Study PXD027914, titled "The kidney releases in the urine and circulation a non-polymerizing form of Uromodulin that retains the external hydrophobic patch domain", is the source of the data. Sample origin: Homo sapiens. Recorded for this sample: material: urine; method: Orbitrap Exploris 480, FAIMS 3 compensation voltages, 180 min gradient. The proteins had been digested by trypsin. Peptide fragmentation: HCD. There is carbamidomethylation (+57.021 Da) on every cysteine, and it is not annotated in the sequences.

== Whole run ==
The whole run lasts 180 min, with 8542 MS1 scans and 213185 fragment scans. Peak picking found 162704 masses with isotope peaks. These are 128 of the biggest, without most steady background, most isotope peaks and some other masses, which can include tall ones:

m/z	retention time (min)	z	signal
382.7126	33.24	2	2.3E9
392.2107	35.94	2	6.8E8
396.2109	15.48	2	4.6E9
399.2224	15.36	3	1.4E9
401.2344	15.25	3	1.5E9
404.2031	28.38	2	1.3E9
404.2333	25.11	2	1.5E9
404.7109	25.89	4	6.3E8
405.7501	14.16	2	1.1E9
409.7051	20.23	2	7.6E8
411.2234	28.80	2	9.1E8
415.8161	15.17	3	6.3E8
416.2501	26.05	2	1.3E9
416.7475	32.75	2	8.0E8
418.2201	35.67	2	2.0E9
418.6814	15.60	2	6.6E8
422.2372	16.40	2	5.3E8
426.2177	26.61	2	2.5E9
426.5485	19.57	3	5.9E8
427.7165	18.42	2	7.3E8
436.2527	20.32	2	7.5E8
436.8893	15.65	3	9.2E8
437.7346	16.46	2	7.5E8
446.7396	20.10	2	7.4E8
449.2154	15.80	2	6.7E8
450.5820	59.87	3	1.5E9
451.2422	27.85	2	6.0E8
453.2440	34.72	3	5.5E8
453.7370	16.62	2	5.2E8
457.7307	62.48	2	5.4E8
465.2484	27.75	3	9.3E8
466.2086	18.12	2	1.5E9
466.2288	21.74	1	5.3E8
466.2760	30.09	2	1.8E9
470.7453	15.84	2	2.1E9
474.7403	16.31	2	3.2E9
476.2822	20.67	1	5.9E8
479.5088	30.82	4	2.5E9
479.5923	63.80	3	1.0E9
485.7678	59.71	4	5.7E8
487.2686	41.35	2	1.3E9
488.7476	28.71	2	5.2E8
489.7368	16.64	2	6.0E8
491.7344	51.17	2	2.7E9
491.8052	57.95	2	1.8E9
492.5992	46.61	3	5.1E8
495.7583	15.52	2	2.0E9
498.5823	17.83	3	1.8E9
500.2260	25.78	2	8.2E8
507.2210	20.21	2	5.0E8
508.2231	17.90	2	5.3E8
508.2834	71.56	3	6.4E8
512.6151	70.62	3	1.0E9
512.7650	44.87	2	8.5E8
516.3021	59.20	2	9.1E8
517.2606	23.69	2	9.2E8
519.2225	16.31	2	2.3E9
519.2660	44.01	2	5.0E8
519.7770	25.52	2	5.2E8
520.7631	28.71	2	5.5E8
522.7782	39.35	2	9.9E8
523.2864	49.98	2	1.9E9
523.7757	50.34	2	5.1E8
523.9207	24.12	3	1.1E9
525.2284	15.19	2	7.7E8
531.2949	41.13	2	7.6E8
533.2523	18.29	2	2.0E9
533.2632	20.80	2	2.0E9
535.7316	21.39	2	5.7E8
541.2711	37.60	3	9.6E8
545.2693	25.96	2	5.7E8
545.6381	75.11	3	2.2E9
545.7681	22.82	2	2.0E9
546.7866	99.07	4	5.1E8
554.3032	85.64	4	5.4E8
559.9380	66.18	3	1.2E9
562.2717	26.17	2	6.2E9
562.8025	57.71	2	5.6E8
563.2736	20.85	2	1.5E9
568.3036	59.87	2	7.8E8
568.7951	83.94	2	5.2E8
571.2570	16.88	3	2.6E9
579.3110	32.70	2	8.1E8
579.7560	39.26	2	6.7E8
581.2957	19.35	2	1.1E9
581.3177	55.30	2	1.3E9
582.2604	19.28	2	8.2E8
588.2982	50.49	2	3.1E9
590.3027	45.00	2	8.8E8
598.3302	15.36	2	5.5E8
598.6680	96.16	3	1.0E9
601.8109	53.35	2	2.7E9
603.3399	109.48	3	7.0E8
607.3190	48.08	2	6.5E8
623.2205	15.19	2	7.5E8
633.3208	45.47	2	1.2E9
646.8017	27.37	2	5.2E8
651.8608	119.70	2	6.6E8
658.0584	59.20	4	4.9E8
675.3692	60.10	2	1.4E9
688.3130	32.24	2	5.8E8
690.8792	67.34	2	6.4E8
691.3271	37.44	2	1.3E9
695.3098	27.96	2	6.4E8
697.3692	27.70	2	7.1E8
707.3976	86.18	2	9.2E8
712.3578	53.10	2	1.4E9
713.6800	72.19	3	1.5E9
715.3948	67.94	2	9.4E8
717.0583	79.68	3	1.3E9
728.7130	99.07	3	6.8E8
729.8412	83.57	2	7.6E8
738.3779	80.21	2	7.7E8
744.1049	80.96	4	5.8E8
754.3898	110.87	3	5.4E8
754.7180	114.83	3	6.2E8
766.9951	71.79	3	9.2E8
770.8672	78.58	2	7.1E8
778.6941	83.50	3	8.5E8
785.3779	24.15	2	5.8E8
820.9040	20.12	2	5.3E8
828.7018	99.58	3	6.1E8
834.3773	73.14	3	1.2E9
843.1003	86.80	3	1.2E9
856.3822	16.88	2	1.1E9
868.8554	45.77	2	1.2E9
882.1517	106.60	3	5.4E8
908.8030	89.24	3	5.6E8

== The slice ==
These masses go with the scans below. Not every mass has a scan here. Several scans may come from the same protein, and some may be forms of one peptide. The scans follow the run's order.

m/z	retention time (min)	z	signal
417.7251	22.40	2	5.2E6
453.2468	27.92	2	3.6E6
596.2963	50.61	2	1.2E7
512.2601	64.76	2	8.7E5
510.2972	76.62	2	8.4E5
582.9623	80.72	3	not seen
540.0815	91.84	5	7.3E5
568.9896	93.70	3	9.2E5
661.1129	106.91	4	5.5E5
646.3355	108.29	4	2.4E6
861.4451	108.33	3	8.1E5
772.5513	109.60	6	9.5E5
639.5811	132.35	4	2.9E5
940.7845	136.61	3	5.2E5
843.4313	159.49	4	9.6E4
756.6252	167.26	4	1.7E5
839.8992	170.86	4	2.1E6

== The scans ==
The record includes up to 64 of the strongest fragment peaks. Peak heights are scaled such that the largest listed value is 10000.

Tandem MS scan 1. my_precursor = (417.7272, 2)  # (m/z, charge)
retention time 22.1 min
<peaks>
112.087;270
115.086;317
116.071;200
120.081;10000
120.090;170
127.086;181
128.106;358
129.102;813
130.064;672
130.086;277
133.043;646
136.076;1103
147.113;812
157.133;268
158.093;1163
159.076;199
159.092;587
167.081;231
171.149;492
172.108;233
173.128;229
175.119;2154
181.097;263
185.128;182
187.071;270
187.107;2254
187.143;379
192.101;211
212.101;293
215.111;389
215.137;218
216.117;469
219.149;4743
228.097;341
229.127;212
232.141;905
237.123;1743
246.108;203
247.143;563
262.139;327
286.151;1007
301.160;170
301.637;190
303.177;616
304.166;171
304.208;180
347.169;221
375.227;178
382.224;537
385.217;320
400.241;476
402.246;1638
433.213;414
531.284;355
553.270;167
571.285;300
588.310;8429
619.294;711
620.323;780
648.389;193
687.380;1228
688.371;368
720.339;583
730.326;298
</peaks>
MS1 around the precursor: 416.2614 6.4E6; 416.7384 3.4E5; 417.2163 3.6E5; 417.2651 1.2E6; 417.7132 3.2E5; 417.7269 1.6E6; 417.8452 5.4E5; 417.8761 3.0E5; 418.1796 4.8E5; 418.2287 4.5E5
Marked peaks:
y1	175.119
y3	303.177
y4	402.246
y5	531.284
y6	588.310
y7	687.380
b2	247.143
b3	304.166
b4	433.213
y1-NH3	158.093
y2-NH3	229.127
y4-NH3	385.217
b3-H2O	286.151
b6-H2O	571.285
a2	219.149
internal-GE-CO	159.076
internal-GE	187.071
R-NH3 immonium	112.087
F immonium	120.081
ID: FVGEVGAR
Match confidence: 98%
Alternatives: nothing close

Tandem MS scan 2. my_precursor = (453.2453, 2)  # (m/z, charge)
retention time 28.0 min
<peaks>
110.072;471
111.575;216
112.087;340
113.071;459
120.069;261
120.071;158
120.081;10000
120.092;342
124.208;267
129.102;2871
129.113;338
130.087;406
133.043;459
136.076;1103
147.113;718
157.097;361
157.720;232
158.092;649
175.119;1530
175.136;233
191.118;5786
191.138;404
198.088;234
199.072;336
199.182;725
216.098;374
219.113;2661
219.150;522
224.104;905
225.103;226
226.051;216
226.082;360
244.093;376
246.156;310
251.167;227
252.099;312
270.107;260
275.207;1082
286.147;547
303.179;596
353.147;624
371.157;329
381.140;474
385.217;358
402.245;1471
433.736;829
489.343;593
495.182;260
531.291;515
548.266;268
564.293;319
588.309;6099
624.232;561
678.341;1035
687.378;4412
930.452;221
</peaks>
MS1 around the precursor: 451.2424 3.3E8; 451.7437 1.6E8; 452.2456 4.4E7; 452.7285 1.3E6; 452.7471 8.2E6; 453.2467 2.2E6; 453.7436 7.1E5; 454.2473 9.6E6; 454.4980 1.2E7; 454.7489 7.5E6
Compared with scan 1, the neutral mass is about 71.04 Da heavier. Recurring here: that scan's y1, y3, y4, y5, y6 and y7.
Marked peaks:
y1	175.119
y2	246.156
y3	303.179
y4	402.245
y5	531.291
y6	588.309
y7	687.378
b2	219.113
y1-NH3	158.092
y3-NH3	286.147
y4-NH3	385.217
a2	191.118
internal-VG-CO	129.102
internal-VG	157.097
R-NH3 immonium	112.087
F immonium	120.081
R immonium	129.113
ID: AFVGEVGAR
Match confidence: 99%
Alternatives: nothing close

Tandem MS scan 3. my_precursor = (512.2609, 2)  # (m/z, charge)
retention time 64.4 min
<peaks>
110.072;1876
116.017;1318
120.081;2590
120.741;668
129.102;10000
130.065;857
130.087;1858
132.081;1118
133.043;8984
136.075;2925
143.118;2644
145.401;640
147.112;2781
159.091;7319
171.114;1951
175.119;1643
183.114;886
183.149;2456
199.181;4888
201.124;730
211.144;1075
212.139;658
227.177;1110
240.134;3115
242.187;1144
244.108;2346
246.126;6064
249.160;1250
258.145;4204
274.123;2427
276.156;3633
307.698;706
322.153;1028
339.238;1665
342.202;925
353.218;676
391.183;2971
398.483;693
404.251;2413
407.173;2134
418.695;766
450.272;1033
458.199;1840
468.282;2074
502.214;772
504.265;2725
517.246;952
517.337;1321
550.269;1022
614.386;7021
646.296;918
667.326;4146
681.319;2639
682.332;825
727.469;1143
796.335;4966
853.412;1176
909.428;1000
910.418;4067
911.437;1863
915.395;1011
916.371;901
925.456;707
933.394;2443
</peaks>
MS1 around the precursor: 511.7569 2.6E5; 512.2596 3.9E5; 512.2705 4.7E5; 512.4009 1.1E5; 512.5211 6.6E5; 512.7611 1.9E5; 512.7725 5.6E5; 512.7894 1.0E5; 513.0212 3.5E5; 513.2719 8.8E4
Marked peaks:
y1	147.112
y2	276.156
y3	391.183
y4	504.265
y5	667.326
y6	853.412
y7	910.418
b2	171.114
y1-H2O	129.102
y1-NH3	130.087
y2-H2O	258.145
y6-NH3(2+)	418.695
a2	143.118
internal-GWY	407.173
Y immonium	136.075
W immonium	159.091
ID: IGWYLDEK
Match confidence: 99%
Alternatives: nothing close

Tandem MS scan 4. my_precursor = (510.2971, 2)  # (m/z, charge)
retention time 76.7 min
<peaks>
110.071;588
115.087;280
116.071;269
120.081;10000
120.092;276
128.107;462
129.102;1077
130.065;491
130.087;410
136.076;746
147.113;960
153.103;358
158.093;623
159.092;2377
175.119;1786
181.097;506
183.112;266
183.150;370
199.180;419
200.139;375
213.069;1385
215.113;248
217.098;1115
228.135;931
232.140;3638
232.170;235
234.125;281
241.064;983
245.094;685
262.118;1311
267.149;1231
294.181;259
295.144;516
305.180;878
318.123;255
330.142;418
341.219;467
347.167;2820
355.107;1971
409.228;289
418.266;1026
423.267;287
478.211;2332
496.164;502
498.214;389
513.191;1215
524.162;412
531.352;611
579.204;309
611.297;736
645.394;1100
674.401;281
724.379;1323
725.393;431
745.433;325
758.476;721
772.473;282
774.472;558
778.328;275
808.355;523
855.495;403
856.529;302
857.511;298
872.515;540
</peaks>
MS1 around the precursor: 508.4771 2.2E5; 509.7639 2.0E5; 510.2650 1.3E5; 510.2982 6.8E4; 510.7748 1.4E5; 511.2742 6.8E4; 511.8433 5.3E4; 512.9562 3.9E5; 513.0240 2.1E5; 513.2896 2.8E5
Marked peaks:
y1	147.113
y3	305.180
y4	418.266
y5	531.352
y6	645.394
y7	758.476
y8	872.515
b2	262.118
y1-H2O	129.102
y1-NH3	130.087
y8-NH3	855.495
b2-NH3	245.094
a2	234.125
internal-INL	341.219
F immonium	120.081
ID: FNINLLGTK
Match confidence: 99%
Alternatives: nothing close

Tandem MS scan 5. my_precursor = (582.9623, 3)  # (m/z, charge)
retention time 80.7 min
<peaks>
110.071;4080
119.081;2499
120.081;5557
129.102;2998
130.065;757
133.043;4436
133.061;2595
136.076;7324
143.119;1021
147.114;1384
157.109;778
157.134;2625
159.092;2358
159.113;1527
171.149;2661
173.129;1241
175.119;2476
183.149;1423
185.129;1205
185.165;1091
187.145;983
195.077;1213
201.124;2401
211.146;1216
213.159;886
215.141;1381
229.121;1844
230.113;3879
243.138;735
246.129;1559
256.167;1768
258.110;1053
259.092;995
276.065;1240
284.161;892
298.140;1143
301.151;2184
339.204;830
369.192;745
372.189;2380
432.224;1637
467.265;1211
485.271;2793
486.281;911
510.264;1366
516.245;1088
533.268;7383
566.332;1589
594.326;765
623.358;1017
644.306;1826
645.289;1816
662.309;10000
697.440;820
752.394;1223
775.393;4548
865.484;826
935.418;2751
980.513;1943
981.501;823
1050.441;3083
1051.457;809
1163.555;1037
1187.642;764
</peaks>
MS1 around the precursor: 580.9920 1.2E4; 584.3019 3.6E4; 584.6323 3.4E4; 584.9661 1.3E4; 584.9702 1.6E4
Marked peaks:
y3	432.224
y4	533.268
y5	662.309
y6	775.393
y7	935.418
y8	1050.441
b2	230.113
b3	301.151
b4	372.189
b5	485.271
y2-H2O	258.110
y2-NH3	259.092
y4-NH3	516.245
y5-H2O	644.306
y5-NH3	645.289
b5-H2O	467.265
b6-H2O	566.332
internal-AAL	256.167
C(cam) immonium	133.043
ID: TQAALVLDCLETRQE
Match confidence: 99%
Alternatives: nothing close

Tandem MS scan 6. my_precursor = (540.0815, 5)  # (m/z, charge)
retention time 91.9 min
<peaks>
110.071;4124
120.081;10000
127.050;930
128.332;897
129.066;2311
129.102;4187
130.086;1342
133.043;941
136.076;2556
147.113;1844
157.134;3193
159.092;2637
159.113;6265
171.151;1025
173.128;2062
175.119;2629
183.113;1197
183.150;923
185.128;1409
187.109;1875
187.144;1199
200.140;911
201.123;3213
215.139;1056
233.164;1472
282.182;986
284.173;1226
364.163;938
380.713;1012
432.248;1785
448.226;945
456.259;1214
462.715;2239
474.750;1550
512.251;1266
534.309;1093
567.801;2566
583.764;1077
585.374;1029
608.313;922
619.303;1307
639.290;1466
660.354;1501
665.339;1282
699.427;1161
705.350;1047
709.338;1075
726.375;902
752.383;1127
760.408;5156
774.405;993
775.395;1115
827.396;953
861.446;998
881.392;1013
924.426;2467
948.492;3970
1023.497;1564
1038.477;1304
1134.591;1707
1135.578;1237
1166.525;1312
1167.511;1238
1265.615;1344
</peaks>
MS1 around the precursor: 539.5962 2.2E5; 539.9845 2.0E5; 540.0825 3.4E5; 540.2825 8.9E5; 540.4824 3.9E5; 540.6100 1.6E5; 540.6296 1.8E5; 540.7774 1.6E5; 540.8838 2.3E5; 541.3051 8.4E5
Marked peaks:
y1	147.113
y2	284.173
y4	534.309
y6	760.408
y6(2+)	380.713
y7	861.446
y8	948.492
y8(2+)	474.750
y10	1134.591
y10(2+)	567.801
b2	129.066
b9	881.392
b12	1166.525
b12(2+)	583.764
y1-H2O	129.102
y1-NH3	130.086
internal-PEH	364.163
internal-PGFHEA	639.290
H immonium	110.071
F immonium	120.081
ID: GANPGFHEAIGDVLALSVSTPEHLHK
Match confidence: 90%
Alternatives: nothing close

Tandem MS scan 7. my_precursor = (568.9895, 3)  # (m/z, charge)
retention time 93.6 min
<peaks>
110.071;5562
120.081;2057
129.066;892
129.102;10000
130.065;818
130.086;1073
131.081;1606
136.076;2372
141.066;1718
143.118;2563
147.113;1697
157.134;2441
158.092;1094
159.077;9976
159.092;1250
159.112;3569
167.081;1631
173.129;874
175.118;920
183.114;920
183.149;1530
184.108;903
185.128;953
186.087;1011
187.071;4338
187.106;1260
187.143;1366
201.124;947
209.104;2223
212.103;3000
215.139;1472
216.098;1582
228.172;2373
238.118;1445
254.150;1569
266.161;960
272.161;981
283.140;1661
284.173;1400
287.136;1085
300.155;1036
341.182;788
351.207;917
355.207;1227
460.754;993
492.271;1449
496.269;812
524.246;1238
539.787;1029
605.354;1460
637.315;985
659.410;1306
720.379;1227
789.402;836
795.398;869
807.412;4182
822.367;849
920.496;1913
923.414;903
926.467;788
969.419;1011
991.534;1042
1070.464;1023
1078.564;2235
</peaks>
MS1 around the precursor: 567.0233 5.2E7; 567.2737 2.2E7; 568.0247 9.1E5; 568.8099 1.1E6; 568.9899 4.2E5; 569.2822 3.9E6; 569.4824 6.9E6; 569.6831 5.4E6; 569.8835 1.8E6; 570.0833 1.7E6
Marked peaks:
y1	147.113
y6	659.410
y1-H2O	129.102
y1-NH3	130.086
a2	143.118
Y immonium	136.076
ID: GIQDKLDYITALNIK
Match confidence: 60%
Alternatives: nothing close

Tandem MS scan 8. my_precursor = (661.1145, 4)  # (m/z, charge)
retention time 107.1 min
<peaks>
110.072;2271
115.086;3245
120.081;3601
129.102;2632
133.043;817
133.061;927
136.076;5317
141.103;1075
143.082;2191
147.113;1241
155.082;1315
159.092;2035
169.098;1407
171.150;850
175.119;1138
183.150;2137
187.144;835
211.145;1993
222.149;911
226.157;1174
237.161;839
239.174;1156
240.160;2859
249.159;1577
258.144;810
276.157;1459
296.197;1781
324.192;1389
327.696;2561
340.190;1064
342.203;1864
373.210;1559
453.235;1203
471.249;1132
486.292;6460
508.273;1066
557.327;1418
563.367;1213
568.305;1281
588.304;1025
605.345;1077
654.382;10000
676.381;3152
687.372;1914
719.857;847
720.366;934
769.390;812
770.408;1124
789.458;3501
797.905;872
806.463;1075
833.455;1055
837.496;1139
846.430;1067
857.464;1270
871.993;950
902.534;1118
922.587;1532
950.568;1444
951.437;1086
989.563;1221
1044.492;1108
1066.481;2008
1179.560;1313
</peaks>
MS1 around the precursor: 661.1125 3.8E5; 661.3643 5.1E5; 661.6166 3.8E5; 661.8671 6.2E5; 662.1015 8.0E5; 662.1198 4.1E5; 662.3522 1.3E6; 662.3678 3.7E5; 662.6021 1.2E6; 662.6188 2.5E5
Marked peaks:
y1	147.113
y4	563.367
y6	806.463
y12(2+)	719.857
y13(2+)	769.390
y14(2+)	797.905
y15(2+)	846.430
y23(3+)	857.464
b2	143.082
b8	837.496
b9	950.568
y1-H2O	129.102
a2	115.086
a9	922.587
F immonium	120.081
ID: AAQLRPISLPGVSSTEDLQDLFRK
Match confidence: 90%
Alternatives: nothing close

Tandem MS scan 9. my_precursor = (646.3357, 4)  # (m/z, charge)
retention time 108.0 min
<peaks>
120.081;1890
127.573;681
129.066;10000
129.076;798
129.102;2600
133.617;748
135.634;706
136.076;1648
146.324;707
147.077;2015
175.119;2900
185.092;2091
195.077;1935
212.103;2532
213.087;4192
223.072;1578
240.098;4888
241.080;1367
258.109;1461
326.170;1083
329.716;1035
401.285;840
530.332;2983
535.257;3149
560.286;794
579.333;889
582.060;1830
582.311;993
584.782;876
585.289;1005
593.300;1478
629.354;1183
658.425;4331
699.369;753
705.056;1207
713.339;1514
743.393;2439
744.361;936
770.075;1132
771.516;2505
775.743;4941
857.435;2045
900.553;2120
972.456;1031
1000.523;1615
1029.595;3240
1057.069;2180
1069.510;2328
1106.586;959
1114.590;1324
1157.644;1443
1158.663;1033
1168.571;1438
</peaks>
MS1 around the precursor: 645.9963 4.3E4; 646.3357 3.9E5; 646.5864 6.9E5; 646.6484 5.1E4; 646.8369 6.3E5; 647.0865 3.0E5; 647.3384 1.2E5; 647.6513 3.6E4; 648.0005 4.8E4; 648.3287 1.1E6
Marked peaks:
y1	175.119
y3	401.285
y4	530.332
y5	658.425
y5(2+)	329.716
y6	771.516
y7	900.553
y8	1029.595
y9	1157.644
y9(2+)	579.333
y15(3+)	629.354
y16(2+)	1000.523
y17(2+)	1057.069
y17(3+)	705.056
y18(2+)	1114.590
y18(3+)	743.393
y19(3+)	775.743
y19(4+)	582.060
b2	258.109
b12(2+)	713.339
b2-H2O	240.098
b2-NH3	241.080
internal-PD-CO	185.092
internal-NP	212.103
internal-PD	213.087
internal-PDL	326.170
F immonium	120.081
y19(4+) isotope	582.311
ID: EQPDLNFRNPDVQEEIKEILR
Match confidence: 99%
Alternatives: nothing close

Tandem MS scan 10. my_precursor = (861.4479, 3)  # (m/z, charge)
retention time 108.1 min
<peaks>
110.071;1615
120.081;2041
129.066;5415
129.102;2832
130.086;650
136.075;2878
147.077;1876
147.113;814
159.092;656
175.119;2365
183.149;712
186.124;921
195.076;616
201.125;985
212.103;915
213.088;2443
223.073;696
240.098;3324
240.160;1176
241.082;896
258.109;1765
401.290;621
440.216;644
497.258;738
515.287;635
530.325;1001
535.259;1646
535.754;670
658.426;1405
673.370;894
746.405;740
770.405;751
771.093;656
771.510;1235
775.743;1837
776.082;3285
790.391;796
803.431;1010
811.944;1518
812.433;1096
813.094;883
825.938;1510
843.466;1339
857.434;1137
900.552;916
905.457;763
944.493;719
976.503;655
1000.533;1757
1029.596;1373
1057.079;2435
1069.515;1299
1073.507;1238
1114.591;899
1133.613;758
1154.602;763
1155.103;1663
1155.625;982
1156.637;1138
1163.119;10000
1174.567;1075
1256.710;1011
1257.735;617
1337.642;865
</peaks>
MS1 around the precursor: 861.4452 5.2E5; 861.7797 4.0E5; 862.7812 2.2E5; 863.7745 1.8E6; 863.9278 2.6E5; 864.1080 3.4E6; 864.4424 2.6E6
Same neutral mass as scan 9, at another charge and at about the same time. Shared peaks include scan 9's y5, y6, y7, y8, y16(2+), y17(2+), y18(2+) and y19(3+).
Marked peaks:
y1	175.119
y3	401.290
y5	658.426
y6	771.510
y7	900.552
y8	1029.596
y16(2+)	1000.533
y17(2+)	1057.079
y18(2+)	1114.591
y19(2+)	1163.119
y19(3+)	775.743
b2	258.109
y19-NH3(2+)	1154.602
b2-H2O	240.098
b2-NH3	241.082
internal-PDLN	440.216
F immonium	120.081
y19(3+) isotope	776.082
y19-NH3(2+) isotope	1155.103
ID: EQPDLNFRNPDVQEEIKEILR
Match confidence: 99%
Alternatives: nothing close

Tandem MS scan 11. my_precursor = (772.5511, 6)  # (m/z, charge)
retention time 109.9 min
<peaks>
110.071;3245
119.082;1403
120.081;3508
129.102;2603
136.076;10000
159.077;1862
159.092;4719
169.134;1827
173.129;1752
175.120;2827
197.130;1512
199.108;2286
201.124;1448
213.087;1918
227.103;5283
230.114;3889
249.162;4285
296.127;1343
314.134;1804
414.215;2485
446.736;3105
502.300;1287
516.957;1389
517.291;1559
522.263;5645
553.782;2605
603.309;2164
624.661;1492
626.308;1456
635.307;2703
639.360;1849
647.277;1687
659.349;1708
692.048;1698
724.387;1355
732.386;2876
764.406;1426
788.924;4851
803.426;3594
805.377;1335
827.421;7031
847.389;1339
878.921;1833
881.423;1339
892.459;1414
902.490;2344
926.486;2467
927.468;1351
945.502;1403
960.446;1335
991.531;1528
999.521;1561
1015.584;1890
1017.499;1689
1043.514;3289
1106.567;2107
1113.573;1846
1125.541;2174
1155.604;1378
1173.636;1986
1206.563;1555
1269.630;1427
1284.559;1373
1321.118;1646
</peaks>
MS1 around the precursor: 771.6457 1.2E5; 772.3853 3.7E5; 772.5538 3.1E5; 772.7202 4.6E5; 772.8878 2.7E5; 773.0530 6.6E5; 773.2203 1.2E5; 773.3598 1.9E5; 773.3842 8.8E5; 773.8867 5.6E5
Marked peaks:
y1	175.120
y4	502.300
y5	639.360
y7	827.421
y7(2+)	414.215
y8	926.486
y10	1155.604
y15(2+)	878.921
y16(2+)	960.446
y20(2+)	1206.563
y21(3+)	847.389
y22(2+)	1321.118
b6	764.406
b7	892.459
b7(2+)	446.736
b8	991.531
b9	1106.567
b9(2+)	553.782
b12(2+)	732.386
b13(2+)	788.924
b16(2+)	945.502
b11-H2O(2+)	659.349
internal-TV-CO	173.129
internal-TV	201.124
internal-PD	213.087
internal-TQ	230.114
internal-PDT-H2O	296.127
internal-PDT	314.134
H immonium	110.071
F immonium	120.081
Y immonium	136.076
ID: HLRDEIQVN[Deamidated]KTQIPDTVTQYSELYHDFTTTQVGMHDIVR as its M+1 isotope
Match confidence: 90%
Alternatives: nothing close

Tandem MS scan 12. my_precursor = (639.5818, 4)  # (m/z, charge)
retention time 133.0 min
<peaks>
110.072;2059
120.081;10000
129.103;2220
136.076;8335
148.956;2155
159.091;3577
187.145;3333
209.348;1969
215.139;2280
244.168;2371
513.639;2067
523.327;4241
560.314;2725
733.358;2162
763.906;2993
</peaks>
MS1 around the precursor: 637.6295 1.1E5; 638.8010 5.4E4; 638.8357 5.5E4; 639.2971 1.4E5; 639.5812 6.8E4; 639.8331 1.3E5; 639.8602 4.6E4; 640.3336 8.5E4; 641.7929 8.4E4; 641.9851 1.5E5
Marked peaks:
y2	244.168
y13(2+)	763.906
b2	215.139
y1-H2O	129.103
a2	187.145
F immonium	120.081
Y immonium	136.076
ID: LTTLVDADAEAFTAYLEAM[Oxidation]RLPK
Match confidence: 60%
Alternatives: nothing close

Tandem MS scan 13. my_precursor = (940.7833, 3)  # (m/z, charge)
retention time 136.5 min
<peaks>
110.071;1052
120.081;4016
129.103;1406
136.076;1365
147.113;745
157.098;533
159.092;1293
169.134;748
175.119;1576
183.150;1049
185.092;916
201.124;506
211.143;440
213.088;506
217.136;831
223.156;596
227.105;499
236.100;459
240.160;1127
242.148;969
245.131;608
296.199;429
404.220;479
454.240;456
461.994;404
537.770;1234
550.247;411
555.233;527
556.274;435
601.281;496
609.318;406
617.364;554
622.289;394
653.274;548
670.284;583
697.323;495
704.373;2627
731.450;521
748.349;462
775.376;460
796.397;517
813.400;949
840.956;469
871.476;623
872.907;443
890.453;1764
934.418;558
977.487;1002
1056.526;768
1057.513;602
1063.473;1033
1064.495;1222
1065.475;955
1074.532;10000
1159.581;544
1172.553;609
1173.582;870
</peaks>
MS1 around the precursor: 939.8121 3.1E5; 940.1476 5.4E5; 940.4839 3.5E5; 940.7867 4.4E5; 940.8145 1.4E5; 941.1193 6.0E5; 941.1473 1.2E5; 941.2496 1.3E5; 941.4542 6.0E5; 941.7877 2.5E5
Marked peaks:
y1	175.119
y4	404.220
y8	704.373
y9	890.453
y10	977.487
y11	1074.532
y11(2+)	537.770
y12	1173.582
y16(2+)	796.397
b2	242.148
b5	556.274
b7	813.400
b10	1172.553
y11-H2O	1056.526
y11-NH3	1057.513
internal-PS-CO	157.098
internal-PS	185.092
internal-PD	213.088
F immonium	120.081
W immonium	159.092
ID: LQQADWAPDFGPSSFVPSWGATATGAR
Match confidence: 90%
Alternatives: nothing close

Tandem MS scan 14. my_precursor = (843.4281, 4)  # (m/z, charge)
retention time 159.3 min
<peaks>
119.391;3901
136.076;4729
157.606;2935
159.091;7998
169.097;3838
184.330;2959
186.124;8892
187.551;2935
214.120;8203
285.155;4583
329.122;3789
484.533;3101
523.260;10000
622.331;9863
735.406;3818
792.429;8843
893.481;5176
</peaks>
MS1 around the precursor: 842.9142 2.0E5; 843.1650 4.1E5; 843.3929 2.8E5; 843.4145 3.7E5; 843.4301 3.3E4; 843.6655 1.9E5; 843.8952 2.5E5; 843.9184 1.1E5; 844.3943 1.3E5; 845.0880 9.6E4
Marked peaks:
y4	523.260
y5	622.331
y6	735.406
y8	893.481
Y immonium	136.076
ID: THSENLKQDILYLHNSLEEVNSALVGYQR
Match confidence: 60%
Alternatives: nothing close

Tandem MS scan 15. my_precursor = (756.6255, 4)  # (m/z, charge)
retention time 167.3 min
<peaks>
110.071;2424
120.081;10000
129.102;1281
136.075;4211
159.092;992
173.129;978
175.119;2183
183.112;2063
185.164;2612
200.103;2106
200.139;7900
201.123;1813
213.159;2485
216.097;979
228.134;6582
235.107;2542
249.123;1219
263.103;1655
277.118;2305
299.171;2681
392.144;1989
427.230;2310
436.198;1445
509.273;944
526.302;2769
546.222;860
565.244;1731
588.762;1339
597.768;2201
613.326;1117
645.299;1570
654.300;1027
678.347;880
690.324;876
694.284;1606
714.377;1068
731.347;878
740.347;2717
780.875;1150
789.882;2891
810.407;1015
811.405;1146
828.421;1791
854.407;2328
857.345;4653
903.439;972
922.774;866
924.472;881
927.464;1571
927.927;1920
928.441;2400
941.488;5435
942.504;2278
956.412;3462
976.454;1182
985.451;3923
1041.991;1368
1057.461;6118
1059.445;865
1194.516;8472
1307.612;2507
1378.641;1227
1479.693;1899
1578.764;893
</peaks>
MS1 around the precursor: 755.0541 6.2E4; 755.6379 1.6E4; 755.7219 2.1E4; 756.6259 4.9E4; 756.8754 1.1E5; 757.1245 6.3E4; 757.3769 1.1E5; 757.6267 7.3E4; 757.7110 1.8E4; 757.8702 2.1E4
Marked peaks:
y1	175.119
y3	436.198
y4	565.244
y5	694.284
y6	857.345
y7	956.412
y8	1057.461
y9	1194.516
y9(2+)	597.768
y10	1307.612
y10(2+)	654.300
y11	1378.641
y12	1479.693
y12(2+)	740.347
y13	1578.764
y13(2+)	789.882
y14(2+)	854.407
y15(2+)	927.927
y16(2+)	985.451
y17(2+)	1041.991
b2	228.134
b3	299.171
b4	427.230
b5	526.302
b6	613.326
b7	714.377
b8	828.421
y9-H2O(2+)	588.762
y10-H2O(2+)	645.299
y12-H2O(2+)	731.347
y13-H2O(2+)	780.875
y16-H2O(2+)	976.454
b5-NH3	509.273
b8-H2O	810.407
b9-NH3	924.472
a2	200.139
internal-VT-CO	173.129
internal-VT-H2O	183.112
internal-AQ	200.103
internal-VT	201.123
internal-TN	216.097
internal-DF-CO	235.107
internal-FE-CO	249.123
internal-DF	263.103
internal-FE	277.118
internal-DFE	392.144
H immonium	110.071
F immonium	120.081
Y immonium	136.075
ID: NLAQVSTNLLDFEVTALHTVYEETCR
Match confidence: 99%
Alternatives: nothing close

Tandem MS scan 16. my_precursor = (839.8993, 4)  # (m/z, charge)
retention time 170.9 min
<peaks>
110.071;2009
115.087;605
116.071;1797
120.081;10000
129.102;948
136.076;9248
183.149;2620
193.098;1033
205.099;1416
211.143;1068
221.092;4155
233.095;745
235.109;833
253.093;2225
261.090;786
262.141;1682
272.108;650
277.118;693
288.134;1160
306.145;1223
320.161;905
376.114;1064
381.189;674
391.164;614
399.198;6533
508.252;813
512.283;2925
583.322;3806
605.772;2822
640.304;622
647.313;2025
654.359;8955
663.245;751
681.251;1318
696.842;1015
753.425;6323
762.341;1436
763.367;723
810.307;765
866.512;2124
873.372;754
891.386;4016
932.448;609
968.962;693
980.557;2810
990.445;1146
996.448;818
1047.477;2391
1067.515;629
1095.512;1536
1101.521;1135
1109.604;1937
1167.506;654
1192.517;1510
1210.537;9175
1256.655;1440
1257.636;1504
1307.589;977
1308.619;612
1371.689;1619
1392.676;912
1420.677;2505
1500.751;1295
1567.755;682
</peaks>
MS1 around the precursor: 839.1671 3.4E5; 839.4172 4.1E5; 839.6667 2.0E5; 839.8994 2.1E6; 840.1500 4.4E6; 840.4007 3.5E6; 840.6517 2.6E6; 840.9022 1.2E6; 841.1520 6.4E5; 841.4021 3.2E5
Marked peaks:
y2	262.141
y3	399.198
y4	512.283
y5	583.322
y6	654.359
y7	753.425
y8	866.512
y9	980.557
y10	1109.604
y11	1256.655
y12	1371.689
y13	1500.751
y17(2+)	968.962
b2	221.092
b3	320.161
b8	996.448
b9	1095.512
b10	1210.537
b10(2+)	605.772
b11	1307.589
b12	1420.677
b13	1567.755
y1-H2O	129.102
y3-H2O	381.189
b10-H2O	1192.517
a2	193.098
a9	1067.515
a12	1392.676
internal-PI-CO	183.149
internal-FG	205.099
internal-PI	211.143
internal-TM	233.095
internal-HD	253.093
internal-ME	261.090
internal-FE	277.118
internal-FGT-H2O	288.134
internal-FGT	306.145
internal-FEN	391.164
H immonium	110.071
F immonium	120.081
Y immonium	136.076
ID: YGVEDFREVDPIFGTMEDFENLVAAIHDK
Match confidence: 99%
Alternatives: nothing close

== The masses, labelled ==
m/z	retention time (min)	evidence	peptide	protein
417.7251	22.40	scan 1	FVGEVGAR	FTCD
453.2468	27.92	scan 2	AFVGEVGAR	FTCD
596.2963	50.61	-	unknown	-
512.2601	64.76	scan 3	IGWYLDEK	FTCD
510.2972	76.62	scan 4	FNINLLGTK	FTCD
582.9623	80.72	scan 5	TQAALVLDCLETRQE	FTCD
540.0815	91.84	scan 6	GANPGFHEAIGDVLALSVSTPEHLHK	ACE
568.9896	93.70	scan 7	GIQDKLDYITALNIK (uncertain)	SLC3A1, if the peptide is right
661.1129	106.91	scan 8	AAQLRPISLPGVSSTEDLQDLFRK	EFCAB14
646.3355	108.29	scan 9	EQPDLNFRNPDVQEEIKEILR	SLC3A1
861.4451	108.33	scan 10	EQPDLNFRNPDVQEEIKEILR	SLC3A1
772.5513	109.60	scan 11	HLRDEIQVN[Deamidated]KTQIPDTVTQYSELYHDFTTTQVGMHDIVR as its M+1 isotope	SLC3A1
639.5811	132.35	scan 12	LTTLVDADAEAFTAYLEAM[Oxidation]RLPK (uncertain)	FTCD, if the peptide is right
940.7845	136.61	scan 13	LQQADWAPDFGPSSFVPSWGATATGAR	FTCD
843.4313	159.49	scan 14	THSENLKQDILYLHNSLEEVNSALVGYQR (uncertain)	EFCAB14, if the peptide is right
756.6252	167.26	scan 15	NLAQVSTNLLDFEVTALHTVYEETCR	FTCD
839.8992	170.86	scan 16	YGVEDFREVDPIFGTMEDFENLVAAIHDK	SLC3A1

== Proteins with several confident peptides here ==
- Scans 1, 2, 3, 4, 5, 13 and 15: 7 peptides of Formimidoyltransferase-cyclodeaminase (FTCD, O95954). These scans cover residues 153-179, 185-193, 222-255, 342-350 and 527-541 of its 541 residues. Scan 12 may belong here too.
- Scans 9, 10, 11 and 16: 3 peptides of Amino acid transporter heavy chain SLC3A1 (SLC3A1, Q07837). These scans cover residues 175-203, 281-301 and 324-362 of its 685 residues. Scan 7 may belong here too.